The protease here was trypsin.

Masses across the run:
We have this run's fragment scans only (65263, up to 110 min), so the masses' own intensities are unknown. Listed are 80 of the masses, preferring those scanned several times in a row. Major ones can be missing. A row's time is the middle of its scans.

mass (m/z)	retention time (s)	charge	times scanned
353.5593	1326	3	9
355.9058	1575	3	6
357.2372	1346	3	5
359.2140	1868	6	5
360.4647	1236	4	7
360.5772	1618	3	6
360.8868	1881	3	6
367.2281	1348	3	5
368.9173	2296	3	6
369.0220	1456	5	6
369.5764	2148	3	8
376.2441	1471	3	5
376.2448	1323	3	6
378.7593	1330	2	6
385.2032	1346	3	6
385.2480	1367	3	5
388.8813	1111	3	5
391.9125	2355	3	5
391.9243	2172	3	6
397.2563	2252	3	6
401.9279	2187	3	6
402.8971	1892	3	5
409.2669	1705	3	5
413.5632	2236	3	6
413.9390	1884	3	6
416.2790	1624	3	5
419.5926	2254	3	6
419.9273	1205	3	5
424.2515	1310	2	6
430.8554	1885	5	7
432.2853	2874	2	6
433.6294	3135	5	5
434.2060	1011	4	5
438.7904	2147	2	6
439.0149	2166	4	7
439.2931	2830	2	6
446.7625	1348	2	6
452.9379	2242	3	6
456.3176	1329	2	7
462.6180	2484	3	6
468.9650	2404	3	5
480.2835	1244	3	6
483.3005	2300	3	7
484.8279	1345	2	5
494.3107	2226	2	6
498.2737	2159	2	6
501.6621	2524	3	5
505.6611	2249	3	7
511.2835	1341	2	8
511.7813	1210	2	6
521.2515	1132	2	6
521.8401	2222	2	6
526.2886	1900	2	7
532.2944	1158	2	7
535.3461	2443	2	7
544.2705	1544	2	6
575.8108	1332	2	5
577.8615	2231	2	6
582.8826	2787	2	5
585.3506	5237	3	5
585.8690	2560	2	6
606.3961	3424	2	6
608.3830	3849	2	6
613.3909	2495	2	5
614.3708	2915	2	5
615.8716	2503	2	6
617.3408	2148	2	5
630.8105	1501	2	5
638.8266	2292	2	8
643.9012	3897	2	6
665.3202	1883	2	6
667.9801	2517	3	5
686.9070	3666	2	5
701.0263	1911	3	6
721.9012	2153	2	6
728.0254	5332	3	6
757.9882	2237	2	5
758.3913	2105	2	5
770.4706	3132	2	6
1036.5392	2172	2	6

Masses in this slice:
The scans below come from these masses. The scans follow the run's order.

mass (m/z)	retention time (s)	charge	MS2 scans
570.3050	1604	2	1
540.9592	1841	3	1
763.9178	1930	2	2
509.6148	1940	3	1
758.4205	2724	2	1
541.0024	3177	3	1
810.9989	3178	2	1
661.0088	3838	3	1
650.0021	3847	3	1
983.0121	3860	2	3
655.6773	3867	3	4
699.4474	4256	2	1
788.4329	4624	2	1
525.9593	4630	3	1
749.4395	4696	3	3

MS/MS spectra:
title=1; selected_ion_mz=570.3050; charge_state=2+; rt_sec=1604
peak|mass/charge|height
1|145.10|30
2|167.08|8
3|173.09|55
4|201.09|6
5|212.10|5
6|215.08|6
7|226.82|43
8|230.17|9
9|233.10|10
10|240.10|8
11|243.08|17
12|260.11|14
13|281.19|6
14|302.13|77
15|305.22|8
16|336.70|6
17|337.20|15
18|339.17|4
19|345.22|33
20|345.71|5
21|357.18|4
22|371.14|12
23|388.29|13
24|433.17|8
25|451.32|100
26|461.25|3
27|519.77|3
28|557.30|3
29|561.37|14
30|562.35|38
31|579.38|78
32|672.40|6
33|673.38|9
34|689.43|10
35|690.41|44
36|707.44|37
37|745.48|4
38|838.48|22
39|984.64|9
Best hit: TAEMQQK[TMTpro]
Confidence: very high
Other possibilities: none
Labelled peaks: y1 (451.32), y2 (579.38), y3 (707.44), y4 (838.48), b2 (173.09), b3 (302.13), b4 (433.17), y2-H2O (561.37), y2-NH3 (562.35), y3-H2O (689.43), y3-NH3 (690.41), a2 (145.10), internal AE (201.09), internal MQ (260.11), whole tag (305.22)

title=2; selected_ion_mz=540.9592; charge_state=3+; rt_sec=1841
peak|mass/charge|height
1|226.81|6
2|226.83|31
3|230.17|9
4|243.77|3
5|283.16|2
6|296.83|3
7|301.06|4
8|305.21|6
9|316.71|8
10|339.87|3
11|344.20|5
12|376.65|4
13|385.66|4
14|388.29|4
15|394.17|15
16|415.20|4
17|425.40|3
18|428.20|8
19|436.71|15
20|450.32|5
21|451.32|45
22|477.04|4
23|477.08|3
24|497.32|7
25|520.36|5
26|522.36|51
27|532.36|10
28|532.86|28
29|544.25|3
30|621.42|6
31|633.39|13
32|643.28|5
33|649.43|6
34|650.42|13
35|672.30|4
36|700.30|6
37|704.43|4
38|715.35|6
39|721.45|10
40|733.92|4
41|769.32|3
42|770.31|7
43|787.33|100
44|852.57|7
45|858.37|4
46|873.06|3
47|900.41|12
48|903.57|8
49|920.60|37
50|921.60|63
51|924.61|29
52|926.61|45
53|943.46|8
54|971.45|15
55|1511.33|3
Best hit: SGNREQDIAQAK[TMTpro]
Confidence: very high
Other possibilities: none
Labelled peaks: y1 (451.32), y2 (522.36), y3 (650.42), y4 (721.45), b4 (415.20), b5 (544.25), b6 (672.30), b7 (787.33), b7++ (394.17), b8 (900.41), b9 (971.45), y3-NH3 (633.39), y4-NH3 (704.43), b7-H2O (769.32), b7-NH3 (770.31), b7-NH3++ (385.66), a9 (943.46), whole tag (305.21)

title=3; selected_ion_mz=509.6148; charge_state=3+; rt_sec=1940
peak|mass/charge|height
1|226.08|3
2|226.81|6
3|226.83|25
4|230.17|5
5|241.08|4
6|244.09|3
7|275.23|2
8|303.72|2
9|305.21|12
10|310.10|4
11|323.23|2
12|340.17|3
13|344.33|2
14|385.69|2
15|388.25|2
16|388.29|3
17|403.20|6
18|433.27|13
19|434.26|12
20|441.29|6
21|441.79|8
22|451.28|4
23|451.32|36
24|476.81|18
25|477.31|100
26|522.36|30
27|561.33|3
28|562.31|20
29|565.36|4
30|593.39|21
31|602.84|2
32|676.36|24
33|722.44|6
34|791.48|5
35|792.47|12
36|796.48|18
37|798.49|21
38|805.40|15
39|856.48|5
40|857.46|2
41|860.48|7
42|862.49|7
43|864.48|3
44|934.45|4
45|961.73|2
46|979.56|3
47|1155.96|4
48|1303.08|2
Best hit: [TMTpro]-QQ[Deamidated]NEEAAK[TMTpro]
Confidence: low
Other possibilities: [TMTpro]-Q[Deamidated]QNEEAAK[TMTpro] (very low); [TMTpro]-QQN[Deamidated]EEAAK[TMTpro] (very low)
Positional isomers that this scan does not fully resolve.
Labelled peaks for the first candidate: y1 (451.32), y2 (522.36), y3 (593.39), y4 (722.44), b1 (433.27), b2 (562.31), b3 (676.36), b4 (805.40), b5 (934.45), whole tag (305.21)

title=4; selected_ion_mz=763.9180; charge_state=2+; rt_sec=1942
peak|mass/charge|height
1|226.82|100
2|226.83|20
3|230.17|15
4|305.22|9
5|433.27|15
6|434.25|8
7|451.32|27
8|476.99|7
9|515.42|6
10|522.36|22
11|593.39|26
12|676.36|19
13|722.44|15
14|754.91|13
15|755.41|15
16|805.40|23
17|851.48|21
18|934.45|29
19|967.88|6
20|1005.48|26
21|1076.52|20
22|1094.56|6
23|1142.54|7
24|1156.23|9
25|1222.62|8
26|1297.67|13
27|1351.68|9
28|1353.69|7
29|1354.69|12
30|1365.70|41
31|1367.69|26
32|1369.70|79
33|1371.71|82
Best hit: [TMTpro]-QQN[Deamidated]EEAAK[TMTpro]
Confidence: moderate
Other possibilities: [TMTpro]-QQ[Deamidated]NEEAAK[TMTpro] (very low)
Positional isomers that this scan does not fully resolve.
Labelled peaks for the first candidate: y1 (451.32), y2 (522.36), y3 (593.39), y4 (722.44), y5 (851.48), y7 (1094.56), b1 (433.27), b3 (676.36), b4 (805.40), b5 (934.45), b6 (1005.48), b7 (1076.52), parent-H2O++ (754.91), parent-NH3++ (755.41), whole tag (305.22)

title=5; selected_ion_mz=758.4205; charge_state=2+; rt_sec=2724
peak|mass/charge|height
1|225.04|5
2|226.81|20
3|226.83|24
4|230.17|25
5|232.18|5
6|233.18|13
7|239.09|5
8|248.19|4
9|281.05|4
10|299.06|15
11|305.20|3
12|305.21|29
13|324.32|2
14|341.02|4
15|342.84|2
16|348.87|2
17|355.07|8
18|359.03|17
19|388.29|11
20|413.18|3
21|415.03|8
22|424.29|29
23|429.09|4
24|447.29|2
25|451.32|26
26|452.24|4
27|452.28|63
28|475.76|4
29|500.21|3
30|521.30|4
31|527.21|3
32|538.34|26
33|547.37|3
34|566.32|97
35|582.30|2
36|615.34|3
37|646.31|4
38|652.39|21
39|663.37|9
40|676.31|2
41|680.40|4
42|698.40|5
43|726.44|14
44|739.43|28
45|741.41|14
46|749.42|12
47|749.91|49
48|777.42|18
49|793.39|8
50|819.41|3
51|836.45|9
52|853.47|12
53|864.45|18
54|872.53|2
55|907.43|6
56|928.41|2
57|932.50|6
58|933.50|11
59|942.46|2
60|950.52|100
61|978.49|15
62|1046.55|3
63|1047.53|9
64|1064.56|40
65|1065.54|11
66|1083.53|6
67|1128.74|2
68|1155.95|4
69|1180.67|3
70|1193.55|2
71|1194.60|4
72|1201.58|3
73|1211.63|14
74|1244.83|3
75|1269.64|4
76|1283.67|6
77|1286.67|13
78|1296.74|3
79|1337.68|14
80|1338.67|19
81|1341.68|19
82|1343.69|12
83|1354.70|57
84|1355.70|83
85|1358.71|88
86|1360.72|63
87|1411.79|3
Best hit: [TMTpro]-FNPNSNSK[TMTpro]
Confidence: very high
Other possibilities: none
Labelled peaks: y1 (451.32), y3 (652.39), y4 (739.43), y5 (853.47), y6 (950.52), y6++ (475.76), y7 (1064.56), b1 (452.28), b2 (566.32), b3 (663.37), b4 (777.42), b5 (864.45), b6 (978.49), y5-NH3 (836.45), y6-NH3 (933.50), y7-H2O (1046.55), a1 (424.29), parent-H2O++ (749.42), parent-NH3++ (749.91), internal NPNS (413.18), internal PNSNS (500.21), whole tag (305.21)

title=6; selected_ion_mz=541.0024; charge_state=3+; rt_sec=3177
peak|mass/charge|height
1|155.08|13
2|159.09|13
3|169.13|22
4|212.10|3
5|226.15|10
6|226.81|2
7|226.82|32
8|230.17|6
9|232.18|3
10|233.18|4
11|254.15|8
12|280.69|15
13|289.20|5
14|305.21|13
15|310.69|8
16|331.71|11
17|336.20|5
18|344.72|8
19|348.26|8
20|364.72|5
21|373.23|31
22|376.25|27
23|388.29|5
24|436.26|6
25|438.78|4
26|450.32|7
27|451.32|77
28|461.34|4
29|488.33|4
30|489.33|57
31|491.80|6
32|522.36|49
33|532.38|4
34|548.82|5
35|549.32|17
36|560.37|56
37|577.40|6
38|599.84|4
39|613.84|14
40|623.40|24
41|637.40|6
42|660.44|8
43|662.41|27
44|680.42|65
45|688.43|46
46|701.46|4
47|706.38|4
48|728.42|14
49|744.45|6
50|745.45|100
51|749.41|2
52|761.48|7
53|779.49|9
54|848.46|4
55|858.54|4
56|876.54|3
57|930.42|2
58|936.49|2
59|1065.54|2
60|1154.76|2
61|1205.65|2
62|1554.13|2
Best hit: [TMTpro]-ALAQGPVGTAK[TMTpro]
Confidence: very high
Other possibilities: none
Labelled peaks: y1 (451.32), y2 (522.36), y3 (623.40), y4 (680.42), y5 (779.49), y6 (876.54), y6++ (438.78), b1 (376.25), b2 (489.33), b3 (560.37), b4 (688.43), b5 (745.45), y4-H2O (662.41), y4-H2O++ (331.71), y5-H2O (761.48), y6-H2O (858.54), b5-NH3 (728.42), a1 (348.26), a2 (461.34), a3 (532.38), a4 (660.44), internal GP (155.08), internal GPV (254.15), whole tag (305.21)

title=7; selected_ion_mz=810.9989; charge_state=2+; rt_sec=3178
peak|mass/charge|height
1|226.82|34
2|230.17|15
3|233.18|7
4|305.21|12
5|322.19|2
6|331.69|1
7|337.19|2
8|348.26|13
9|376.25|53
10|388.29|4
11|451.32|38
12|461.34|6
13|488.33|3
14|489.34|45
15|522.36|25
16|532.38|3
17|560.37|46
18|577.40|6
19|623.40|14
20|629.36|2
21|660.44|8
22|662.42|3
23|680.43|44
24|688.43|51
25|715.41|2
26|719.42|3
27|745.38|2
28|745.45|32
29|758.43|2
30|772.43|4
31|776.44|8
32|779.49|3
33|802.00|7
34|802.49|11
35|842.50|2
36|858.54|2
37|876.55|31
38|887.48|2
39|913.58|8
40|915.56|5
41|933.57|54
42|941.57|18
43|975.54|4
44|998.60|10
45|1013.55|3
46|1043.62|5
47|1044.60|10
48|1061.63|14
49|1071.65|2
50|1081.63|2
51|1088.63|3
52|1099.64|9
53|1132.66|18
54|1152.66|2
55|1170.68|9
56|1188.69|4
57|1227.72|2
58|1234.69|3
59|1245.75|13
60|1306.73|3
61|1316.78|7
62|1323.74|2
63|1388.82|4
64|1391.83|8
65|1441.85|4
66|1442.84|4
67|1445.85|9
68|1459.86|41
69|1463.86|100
The same neutral mass as scan 6, at another charge and at about the same time. Recurring here: scan 6's b4, b5, y1, y2, y3, y4, y5 and y6.
Best hit: [TMTpro]-ALAQGPVGTAK[TMTpro]
Confidence: very high
Other possibilities: none
Labelled peaks: y1 (451.32), y2 (522.36), y3 (623.40), y4 (680.43), y5 (779.49), y6 (876.55), y7 (933.57), y8 (1061.63), y9 (1132.66), y10 (1245.75), b1 (376.25), b2 (489.34), b3 (560.37), b4 (688.43), b5 (745.45), b6 (842.50), b7 (941.57), b8 (998.60), b9 (1099.64), b10 (1170.68), y4-H2O (662.42), y6-H2O (858.54), y7-H2O (915.56), y8-H2O (1043.62), y8-NH3 (1044.60), b9-H2O (1081.63), b10-H2O (1152.66), a1 (348.26), a2 (461.34), a3 (532.38), a4 (660.44), a7 (913.58), a9 (1071.65), parent-H2O++ (802.00), parent-NH3++ (802.49), whole tag (305.21)

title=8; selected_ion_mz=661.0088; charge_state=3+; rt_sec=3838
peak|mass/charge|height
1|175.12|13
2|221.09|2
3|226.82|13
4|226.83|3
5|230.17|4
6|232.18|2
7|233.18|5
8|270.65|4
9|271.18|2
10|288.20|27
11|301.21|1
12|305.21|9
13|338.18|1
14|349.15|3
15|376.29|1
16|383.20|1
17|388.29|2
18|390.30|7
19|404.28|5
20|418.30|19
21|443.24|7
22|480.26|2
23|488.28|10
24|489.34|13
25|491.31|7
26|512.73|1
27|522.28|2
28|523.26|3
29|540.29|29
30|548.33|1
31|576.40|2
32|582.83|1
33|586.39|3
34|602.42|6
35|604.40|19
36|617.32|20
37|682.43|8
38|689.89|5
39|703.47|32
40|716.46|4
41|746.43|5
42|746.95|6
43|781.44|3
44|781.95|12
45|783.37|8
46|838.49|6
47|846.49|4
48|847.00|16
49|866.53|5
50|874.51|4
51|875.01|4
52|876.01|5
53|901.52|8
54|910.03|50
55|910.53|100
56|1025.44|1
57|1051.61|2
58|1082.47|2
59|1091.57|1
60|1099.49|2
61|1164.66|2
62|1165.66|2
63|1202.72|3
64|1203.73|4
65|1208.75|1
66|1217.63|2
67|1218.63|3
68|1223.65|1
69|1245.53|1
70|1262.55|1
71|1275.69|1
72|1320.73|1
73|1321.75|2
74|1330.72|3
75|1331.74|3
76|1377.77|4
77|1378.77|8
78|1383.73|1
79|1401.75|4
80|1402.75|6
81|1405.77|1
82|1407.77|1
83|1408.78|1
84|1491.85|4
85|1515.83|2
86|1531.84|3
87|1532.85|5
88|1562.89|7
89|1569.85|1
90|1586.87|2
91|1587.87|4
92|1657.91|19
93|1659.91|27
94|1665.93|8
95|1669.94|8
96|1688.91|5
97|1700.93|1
Best hit: [TMTpro]-VSLVYGQM[Oxidation]NEPPGNR
Confidence: very high
Other possibilities: none
Labelled peaks: y1 (175.12), y4 (443.24), y5 (540.29), y5++ (270.65), y7 (783.37), b1 (404.28), b2 (491.31), b3 (604.40), b4 (703.47), b5 (866.53), b7 (1051.61), y5-NH3 (523.26), b3-H2O (586.39), a1 (376.29), a3 (576.40), internal YGQ (349.15), whole tag (305.21)
Probable second peptide in the scan: [TMTpro]-IALGGVK[TMTpro]DEAEIR/3 at m/z 660.40, with y2 (288.20), y4 (488.28), b2 (489.34), b3 (602.42), y5 (617.32), b5 (716.46), y9 (1320.73), y10 (1377.77)

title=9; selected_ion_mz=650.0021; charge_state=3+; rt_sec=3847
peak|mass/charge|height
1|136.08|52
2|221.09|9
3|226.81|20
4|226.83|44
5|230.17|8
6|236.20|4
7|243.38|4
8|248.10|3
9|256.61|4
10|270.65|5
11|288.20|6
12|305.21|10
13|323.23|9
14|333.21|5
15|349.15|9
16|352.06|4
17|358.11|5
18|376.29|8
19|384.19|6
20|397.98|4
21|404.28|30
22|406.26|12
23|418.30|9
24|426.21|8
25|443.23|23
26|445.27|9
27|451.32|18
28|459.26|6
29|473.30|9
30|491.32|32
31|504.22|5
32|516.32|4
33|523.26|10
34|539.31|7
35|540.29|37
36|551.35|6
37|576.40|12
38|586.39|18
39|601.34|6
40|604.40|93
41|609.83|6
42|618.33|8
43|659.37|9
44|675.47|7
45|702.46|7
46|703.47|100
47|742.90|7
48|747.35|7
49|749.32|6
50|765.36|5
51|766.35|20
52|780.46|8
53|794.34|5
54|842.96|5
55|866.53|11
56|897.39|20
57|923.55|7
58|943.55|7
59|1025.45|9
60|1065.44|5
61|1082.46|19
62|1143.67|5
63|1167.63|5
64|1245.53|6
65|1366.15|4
Against scan 8, this peptide measures about 33.02 Da lighter. Recurring here: that scan's b1, b2, b3, b4, b5, y4, y5 and y5++.
Best hit: [TMTpro]-VSLVYGQMN[Ammonia-loss]EPPGNR
Confidence: moderate
Other possibilities: none
Labelled peaks: y4 (443.23), y5 (540.29), y5++ (270.65), y7 (766.35), y8 (897.39), y9 (1025.45), y10 (1082.46), y11 (1245.53), b1 (404.28), b2 (491.32), b3 (604.40), b4 (703.47), b5 (866.53), b6 (923.55), y4-NH3 (426.21), y5-NH3 (523.26), y7-NH3 (749.32), y9-H2O++ (504.22), y10-NH3 (1065.44), b2-H2O (473.30), b3-H2O (586.39), a1 (376.29), a3 (576.40), a4 (675.47), internal YG (221.09), internal YGQ (349.15), internal MN[Ammonia-loss]E (358.11), Y immonium (136.08), whole tag (305.21)

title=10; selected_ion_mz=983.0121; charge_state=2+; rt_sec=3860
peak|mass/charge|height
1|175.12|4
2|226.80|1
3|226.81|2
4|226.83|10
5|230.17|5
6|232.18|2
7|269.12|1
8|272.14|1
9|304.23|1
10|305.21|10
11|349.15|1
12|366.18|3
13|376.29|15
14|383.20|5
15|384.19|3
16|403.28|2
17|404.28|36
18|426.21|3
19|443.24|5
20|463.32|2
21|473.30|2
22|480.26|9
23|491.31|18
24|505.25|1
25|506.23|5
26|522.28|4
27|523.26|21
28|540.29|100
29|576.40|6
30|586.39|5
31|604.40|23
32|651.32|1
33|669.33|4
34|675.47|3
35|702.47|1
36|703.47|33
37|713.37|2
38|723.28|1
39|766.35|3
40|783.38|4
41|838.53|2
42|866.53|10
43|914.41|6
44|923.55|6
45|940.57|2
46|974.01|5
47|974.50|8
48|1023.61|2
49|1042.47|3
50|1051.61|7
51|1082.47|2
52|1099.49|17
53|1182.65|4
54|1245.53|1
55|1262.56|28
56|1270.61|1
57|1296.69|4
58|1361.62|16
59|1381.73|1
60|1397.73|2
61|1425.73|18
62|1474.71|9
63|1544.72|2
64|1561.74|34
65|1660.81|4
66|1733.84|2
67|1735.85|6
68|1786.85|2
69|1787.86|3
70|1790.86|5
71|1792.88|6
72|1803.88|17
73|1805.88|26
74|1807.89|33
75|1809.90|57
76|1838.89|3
Against scan 8, the neutral mass is about 15.99 Da lighter. The peaks in common include that scan's b3, b4, b5, b7, y1, y4, y5 and y7.
Best hit: [TMTpro]-VSLVYGQMNEPPGNR
Confidence: very high
Other possibilities: none
Labelled peaks: y1 (175.12), y4 (443.24), y5 (540.29), y6 (669.33), y7 (783.38), y8 (914.41), y9 (1042.47), y10 (1099.49), y11 (1262.56), y12 (1361.62), y13 (1474.71), y14 (1561.74), b1 (404.28), b2 (491.31), b3 (604.40), b4 (703.47), b5 (866.53), b6 (923.55), b7 (1051.61), b8 (1182.65), b9 (1296.69), b10 (1425.73), y2-NH3 (272.14), y4-NH3 (426.21), y5-NH3 (523.26), y6-H2O (651.32), y7-NH3 (766.35), y10-NH3 (1082.47), y11-NH3 (1245.53), y14-NH3 (1544.72), b2-H2O (473.30), b3-H2O (586.39), a1 (376.29), a2 (463.32), a3 (576.40), a4 (675.47), a5 (838.53), a7 (1023.61), a10 (1397.73), parent-H2O++ (974.01), parent-NH3++ (974.50), internal PGN (269.12), internal YGQ (349.15), internal PPGN (366.18), whole tag (305.21)

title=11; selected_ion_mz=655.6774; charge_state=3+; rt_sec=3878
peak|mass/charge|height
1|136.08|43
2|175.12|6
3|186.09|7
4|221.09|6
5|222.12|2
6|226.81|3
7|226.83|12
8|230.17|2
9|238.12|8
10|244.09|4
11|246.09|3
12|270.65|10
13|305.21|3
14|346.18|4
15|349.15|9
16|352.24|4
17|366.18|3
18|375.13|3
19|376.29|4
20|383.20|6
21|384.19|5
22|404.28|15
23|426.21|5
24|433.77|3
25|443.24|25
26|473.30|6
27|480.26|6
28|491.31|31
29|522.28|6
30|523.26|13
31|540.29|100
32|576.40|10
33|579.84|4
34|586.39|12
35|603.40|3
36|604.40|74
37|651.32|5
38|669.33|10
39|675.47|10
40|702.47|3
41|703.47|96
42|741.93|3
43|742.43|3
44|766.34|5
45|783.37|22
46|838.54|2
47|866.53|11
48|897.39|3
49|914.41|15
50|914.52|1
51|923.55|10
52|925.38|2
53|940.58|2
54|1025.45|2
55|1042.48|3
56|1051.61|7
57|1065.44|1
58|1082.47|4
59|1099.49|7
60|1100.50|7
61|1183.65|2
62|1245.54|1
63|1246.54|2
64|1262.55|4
The same neutral mass as scan 10, at another charge and at about the same time. The peaks in common include that scan's y4, y5, y6, y7, y8, y9, y10 and y11.
Best hit: [TMTpro]-VSLVYGQMNEPPGNR
Confidence: very high
Other possibilities: none
Labelled peaks: y1 (175.12), y3 (346.18), y4 (443.24), y4++ (222.12), y5 (540.29), y5++ (270.65), y6 (669.33), y7 (783.37), y8 (914.41), y9 (1042.48), y10 (1099.49), y11 (1262.55), b1 (404.28), b2 (491.31), b3 (604.40), b4 (703.47), b5 (866.53), b6 (923.55), b7 (1051.61), y4-NH3 (426.21), y5-NH3 (523.26), y6-H2O (651.32), y7-NH3 (766.34), y8-NH3 (897.39), y9-NH3 (1025.45), y10-NH3 (1082.47), b2-H2O (473.30), b3-H2O (586.39), a1 (376.29), a3 (576.40), a4 (675.47), a5 (838.54), internal GQ (186.09), internal YG (221.09), internal NE (244.09), internal MN (246.09), internal YGQ (349.15), internal PPGN (366.18), internal MNE (375.13), Y immonium (136.08), whole tag (305.21), y10 isotope (1100.50)

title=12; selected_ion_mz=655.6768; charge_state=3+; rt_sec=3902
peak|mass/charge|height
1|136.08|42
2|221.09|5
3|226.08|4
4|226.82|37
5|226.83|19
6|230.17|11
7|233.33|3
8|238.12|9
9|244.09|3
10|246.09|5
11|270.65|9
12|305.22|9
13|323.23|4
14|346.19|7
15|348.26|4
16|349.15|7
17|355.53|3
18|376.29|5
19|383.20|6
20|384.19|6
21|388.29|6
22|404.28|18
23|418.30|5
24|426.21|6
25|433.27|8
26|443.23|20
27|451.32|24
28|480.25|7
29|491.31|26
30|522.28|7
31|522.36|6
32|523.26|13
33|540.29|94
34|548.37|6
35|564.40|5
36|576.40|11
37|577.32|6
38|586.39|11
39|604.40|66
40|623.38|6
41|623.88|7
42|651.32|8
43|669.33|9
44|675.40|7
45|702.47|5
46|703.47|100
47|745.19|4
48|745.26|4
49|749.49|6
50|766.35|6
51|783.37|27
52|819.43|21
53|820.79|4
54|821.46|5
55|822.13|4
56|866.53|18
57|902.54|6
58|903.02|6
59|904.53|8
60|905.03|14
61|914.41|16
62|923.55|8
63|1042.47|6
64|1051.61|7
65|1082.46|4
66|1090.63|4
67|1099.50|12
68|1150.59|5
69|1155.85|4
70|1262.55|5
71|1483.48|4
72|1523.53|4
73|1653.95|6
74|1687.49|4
Same neutral mass as scan 10, in a different charge state. The peaks in common include scan 10's y4, y5, y6, y7, y8, y9, y10 and y11.
Best hit: [TMTpro]-VSLVYGQMNEPPGNR
Confidence: very high
Other possibilities: none
Labelled peaks: y3 (346.19), y4 (443.23), y5 (540.29), y5++ (270.65), y6 (669.33), y7 (783.37), y8 (914.41), y9 (1042.47), y10 (1099.50), y11 (1262.55), b1 (404.28), b2 (491.31), b3 (604.40), b4 (703.47), b5 (866.53), b6 (923.55), b7 (1051.61), y4-NH3 (426.21), y5-NH3 (523.26), y6-H2O (651.32), y7-NH3 (766.35), y10-NH3 (1082.46), b3-H2O (586.39), a1 (376.29), a3 (576.40), internal YG (221.09), internal NE-H2O (226.08), internal NE (244.09), internal MN (246.09), internal YGQ (349.15), Y immonium (136.08), whole tag (305.22)

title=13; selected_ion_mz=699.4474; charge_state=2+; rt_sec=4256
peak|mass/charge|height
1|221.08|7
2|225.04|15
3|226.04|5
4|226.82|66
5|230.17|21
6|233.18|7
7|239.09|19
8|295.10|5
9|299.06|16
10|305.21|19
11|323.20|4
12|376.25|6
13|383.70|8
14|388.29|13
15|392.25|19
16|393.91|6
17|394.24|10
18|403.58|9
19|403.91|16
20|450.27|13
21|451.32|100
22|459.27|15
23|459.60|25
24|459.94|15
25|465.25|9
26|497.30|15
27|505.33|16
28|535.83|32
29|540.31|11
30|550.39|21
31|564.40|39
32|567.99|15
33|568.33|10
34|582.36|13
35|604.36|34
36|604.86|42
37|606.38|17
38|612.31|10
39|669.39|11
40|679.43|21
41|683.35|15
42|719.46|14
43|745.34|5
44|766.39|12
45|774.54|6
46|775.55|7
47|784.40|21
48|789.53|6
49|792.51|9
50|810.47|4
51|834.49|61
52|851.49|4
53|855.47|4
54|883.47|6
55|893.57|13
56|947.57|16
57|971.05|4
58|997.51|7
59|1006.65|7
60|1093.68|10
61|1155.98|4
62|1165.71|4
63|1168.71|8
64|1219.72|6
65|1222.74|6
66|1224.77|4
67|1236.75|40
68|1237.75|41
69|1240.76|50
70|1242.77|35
Best hit: [TMTpro]-SITLDIK[TMTpro]
Confidence: very high
Other possibilities: none
Labelled peaks: y1 (451.32), y2 (564.40), y3 (679.43), y4 (792.51), y5 (893.57), y6 (1006.65), b1 (392.25), b2 (505.33), b3 (606.38), b4 (719.46), b5 (834.49), b6 (947.57), whole tag (305.21)

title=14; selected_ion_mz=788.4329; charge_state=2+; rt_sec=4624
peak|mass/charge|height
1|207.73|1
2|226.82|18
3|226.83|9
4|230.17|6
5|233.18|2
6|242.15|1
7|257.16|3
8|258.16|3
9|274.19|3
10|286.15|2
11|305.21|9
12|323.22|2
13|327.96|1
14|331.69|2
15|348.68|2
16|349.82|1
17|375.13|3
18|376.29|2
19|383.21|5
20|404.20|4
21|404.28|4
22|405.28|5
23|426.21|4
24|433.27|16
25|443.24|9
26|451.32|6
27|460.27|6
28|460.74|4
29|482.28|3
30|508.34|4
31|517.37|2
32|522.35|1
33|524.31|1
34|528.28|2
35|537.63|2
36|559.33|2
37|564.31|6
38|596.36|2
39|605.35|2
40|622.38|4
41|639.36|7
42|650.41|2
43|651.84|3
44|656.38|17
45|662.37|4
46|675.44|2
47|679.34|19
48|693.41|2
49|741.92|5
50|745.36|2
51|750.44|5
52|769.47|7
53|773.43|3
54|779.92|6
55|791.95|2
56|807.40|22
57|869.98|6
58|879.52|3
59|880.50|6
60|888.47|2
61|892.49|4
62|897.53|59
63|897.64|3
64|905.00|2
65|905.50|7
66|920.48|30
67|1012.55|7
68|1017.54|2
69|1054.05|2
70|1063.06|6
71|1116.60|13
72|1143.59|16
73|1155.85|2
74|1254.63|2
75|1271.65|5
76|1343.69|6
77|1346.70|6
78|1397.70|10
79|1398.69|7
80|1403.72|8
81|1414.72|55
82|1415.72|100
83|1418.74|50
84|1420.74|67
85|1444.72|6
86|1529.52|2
Best hit: [TMTpro]-QMDQLPVWVR
Confidence: very high
Other possibilities: none
Labelled peaks: y2 (274.19), y3 (460.27), y4 (559.33), y5 (656.38), y6 (769.47), y7 (897.53), y8 (1012.55), y9 (1143.59), b1 (433.27), b2 (564.31), b3 (679.34), b4 (807.40), b5 (920.48), b6 (1017.54), b7 (1116.60), y2-NH3 (257.16), y3-NH3 (443.24), y5-NH3 (639.36), y7-NH3 (880.50), a1 (405.28), a5 (892.49), parent-NH3++ (779.92), internal MDQ (375.13), internal PVW (383.21), internal PVWV (482.28), whole tag (305.21)

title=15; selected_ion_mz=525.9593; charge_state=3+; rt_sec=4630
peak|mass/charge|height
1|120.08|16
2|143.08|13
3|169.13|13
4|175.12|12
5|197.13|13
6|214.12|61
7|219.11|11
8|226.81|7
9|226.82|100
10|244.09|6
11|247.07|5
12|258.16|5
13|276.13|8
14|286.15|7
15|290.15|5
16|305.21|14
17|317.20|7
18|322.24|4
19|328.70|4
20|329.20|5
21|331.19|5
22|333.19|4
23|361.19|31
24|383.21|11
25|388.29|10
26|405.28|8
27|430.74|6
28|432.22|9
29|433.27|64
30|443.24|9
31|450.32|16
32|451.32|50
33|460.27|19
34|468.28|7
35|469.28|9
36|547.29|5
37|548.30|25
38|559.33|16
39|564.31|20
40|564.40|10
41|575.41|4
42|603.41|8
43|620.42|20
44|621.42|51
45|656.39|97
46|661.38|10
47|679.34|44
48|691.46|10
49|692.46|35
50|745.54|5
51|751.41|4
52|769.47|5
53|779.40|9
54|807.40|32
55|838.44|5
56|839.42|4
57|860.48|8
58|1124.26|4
The same neutral mass as scan 14, at another charge and at about the same time. Recurring here: scan 14's b1, b2, b3, b4, y3, y4, y5 and y6.
Best hit: [TMTpro]-QMDQLPVWVR
Confidence: very high
Other possibilities: none
Labelled peaks: y1 (175.12), y3 (460.27), y4 (559.33), y5 (656.39), y5++ (328.70), y6 (769.47), b1 (433.27), b2 (564.31), b3 (679.34), b4 (807.40), y3-NH3 (443.24), b2-NH3 (547.29), a1 (405.28), a4 (779.40), internal PVW (383.21), whole tag (305.21)

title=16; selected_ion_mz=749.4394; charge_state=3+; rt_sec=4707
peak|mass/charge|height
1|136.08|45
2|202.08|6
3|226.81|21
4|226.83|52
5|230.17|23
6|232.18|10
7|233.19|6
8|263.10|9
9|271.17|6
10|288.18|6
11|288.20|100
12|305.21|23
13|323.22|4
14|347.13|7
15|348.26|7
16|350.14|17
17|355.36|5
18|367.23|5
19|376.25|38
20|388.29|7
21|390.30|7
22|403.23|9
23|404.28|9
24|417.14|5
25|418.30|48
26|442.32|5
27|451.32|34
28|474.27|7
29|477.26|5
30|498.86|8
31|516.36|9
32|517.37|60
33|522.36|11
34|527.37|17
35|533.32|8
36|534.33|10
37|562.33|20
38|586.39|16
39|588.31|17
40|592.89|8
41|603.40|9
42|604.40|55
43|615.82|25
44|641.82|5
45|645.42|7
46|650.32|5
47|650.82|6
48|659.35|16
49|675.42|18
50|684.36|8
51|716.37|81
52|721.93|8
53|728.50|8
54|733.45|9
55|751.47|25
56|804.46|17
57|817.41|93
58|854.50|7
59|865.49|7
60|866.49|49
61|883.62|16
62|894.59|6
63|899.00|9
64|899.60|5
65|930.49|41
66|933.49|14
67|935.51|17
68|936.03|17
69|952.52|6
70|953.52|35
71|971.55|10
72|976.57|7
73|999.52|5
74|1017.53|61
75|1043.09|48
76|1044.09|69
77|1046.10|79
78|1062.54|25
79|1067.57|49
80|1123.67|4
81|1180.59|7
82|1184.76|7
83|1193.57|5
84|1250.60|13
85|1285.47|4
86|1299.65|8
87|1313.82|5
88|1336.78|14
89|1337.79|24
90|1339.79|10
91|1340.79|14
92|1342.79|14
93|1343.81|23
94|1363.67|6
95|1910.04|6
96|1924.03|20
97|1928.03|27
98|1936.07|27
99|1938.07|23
Best hit: [TMTpro]-AWLEEEMGIK[TMTpro]K[TMTpro]
Confidence: very high
Other possibilities: none
Labelled peaks: y1 (451.32), y2 (883.62), y2++ (442.32), y3++ (498.86), y4++ (527.37), y5 (1184.76), y5++ (592.89), y6 (1313.82), y7++ (721.93), y10++ (936.03), b1 (376.25), b2 (562.33), b3 (675.42), b4 (804.46), b5 (933.49), b6 (1062.54), b7 (1193.57), b8 (1250.60), b9 (1363.67), a1 (348.26), a2 (534.33), whole tag (305.21)
Probable second peptide in the scan: [TMTpro]-LVSFDSNYSLTGANADIR/3 at m/z 749.73, with y2 (288.20), y3 (403.23), y4 (474.27), b2 (517.37), y5 (588.31), b3 (604.40), y6 (659.35), y7 (716.37), b4 (751.47), y8 (817.41), b5 (866.49), y9 (930.49), b6 (953.52), y10 (1017.53), b7 (1067.57), y11 (1180.59)

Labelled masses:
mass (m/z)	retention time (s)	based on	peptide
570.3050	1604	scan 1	TAEMQQK[TMTpro]
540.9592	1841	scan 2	SGNREQDIAQAK[TMTpro]
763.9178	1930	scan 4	[TMTpro]-QQN[Deamidated]EEAAK[TMTpro] (site uncertain)
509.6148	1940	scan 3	[TMTpro]-QQ[Deamidated]NEEAAK[TMTpro] (site uncertain)
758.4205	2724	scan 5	[TMTpro]-FNPNSNSK[TMTpro]
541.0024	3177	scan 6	[TMTpro]-ALAQGPVGTAK[TMTpro]
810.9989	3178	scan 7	[TMTpro]-ALAQGPVGTAK[TMTpro]
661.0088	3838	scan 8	[TMTpro]-VSLVYGQM[Oxidation]NEPPGNR
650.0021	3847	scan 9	[TMTpro]-VSLVYGQMN[Ammonia-loss]EPPGNR (uncertain)
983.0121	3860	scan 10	[TMTpro]-VSLVYGQMNEPPGNR
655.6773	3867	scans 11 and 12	[TMTpro]-VSLVYGQMNEPPGNR
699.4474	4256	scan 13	[TMTpro]-SITLDIK[TMTpro]
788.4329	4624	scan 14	[TMTpro]-QMDQLPVWVR
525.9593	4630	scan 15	[TMTpro]-QMDQLPVWVR
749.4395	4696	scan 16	[TMTpro]-AWLEEEMGIK[TMTpro]K[TMTpro]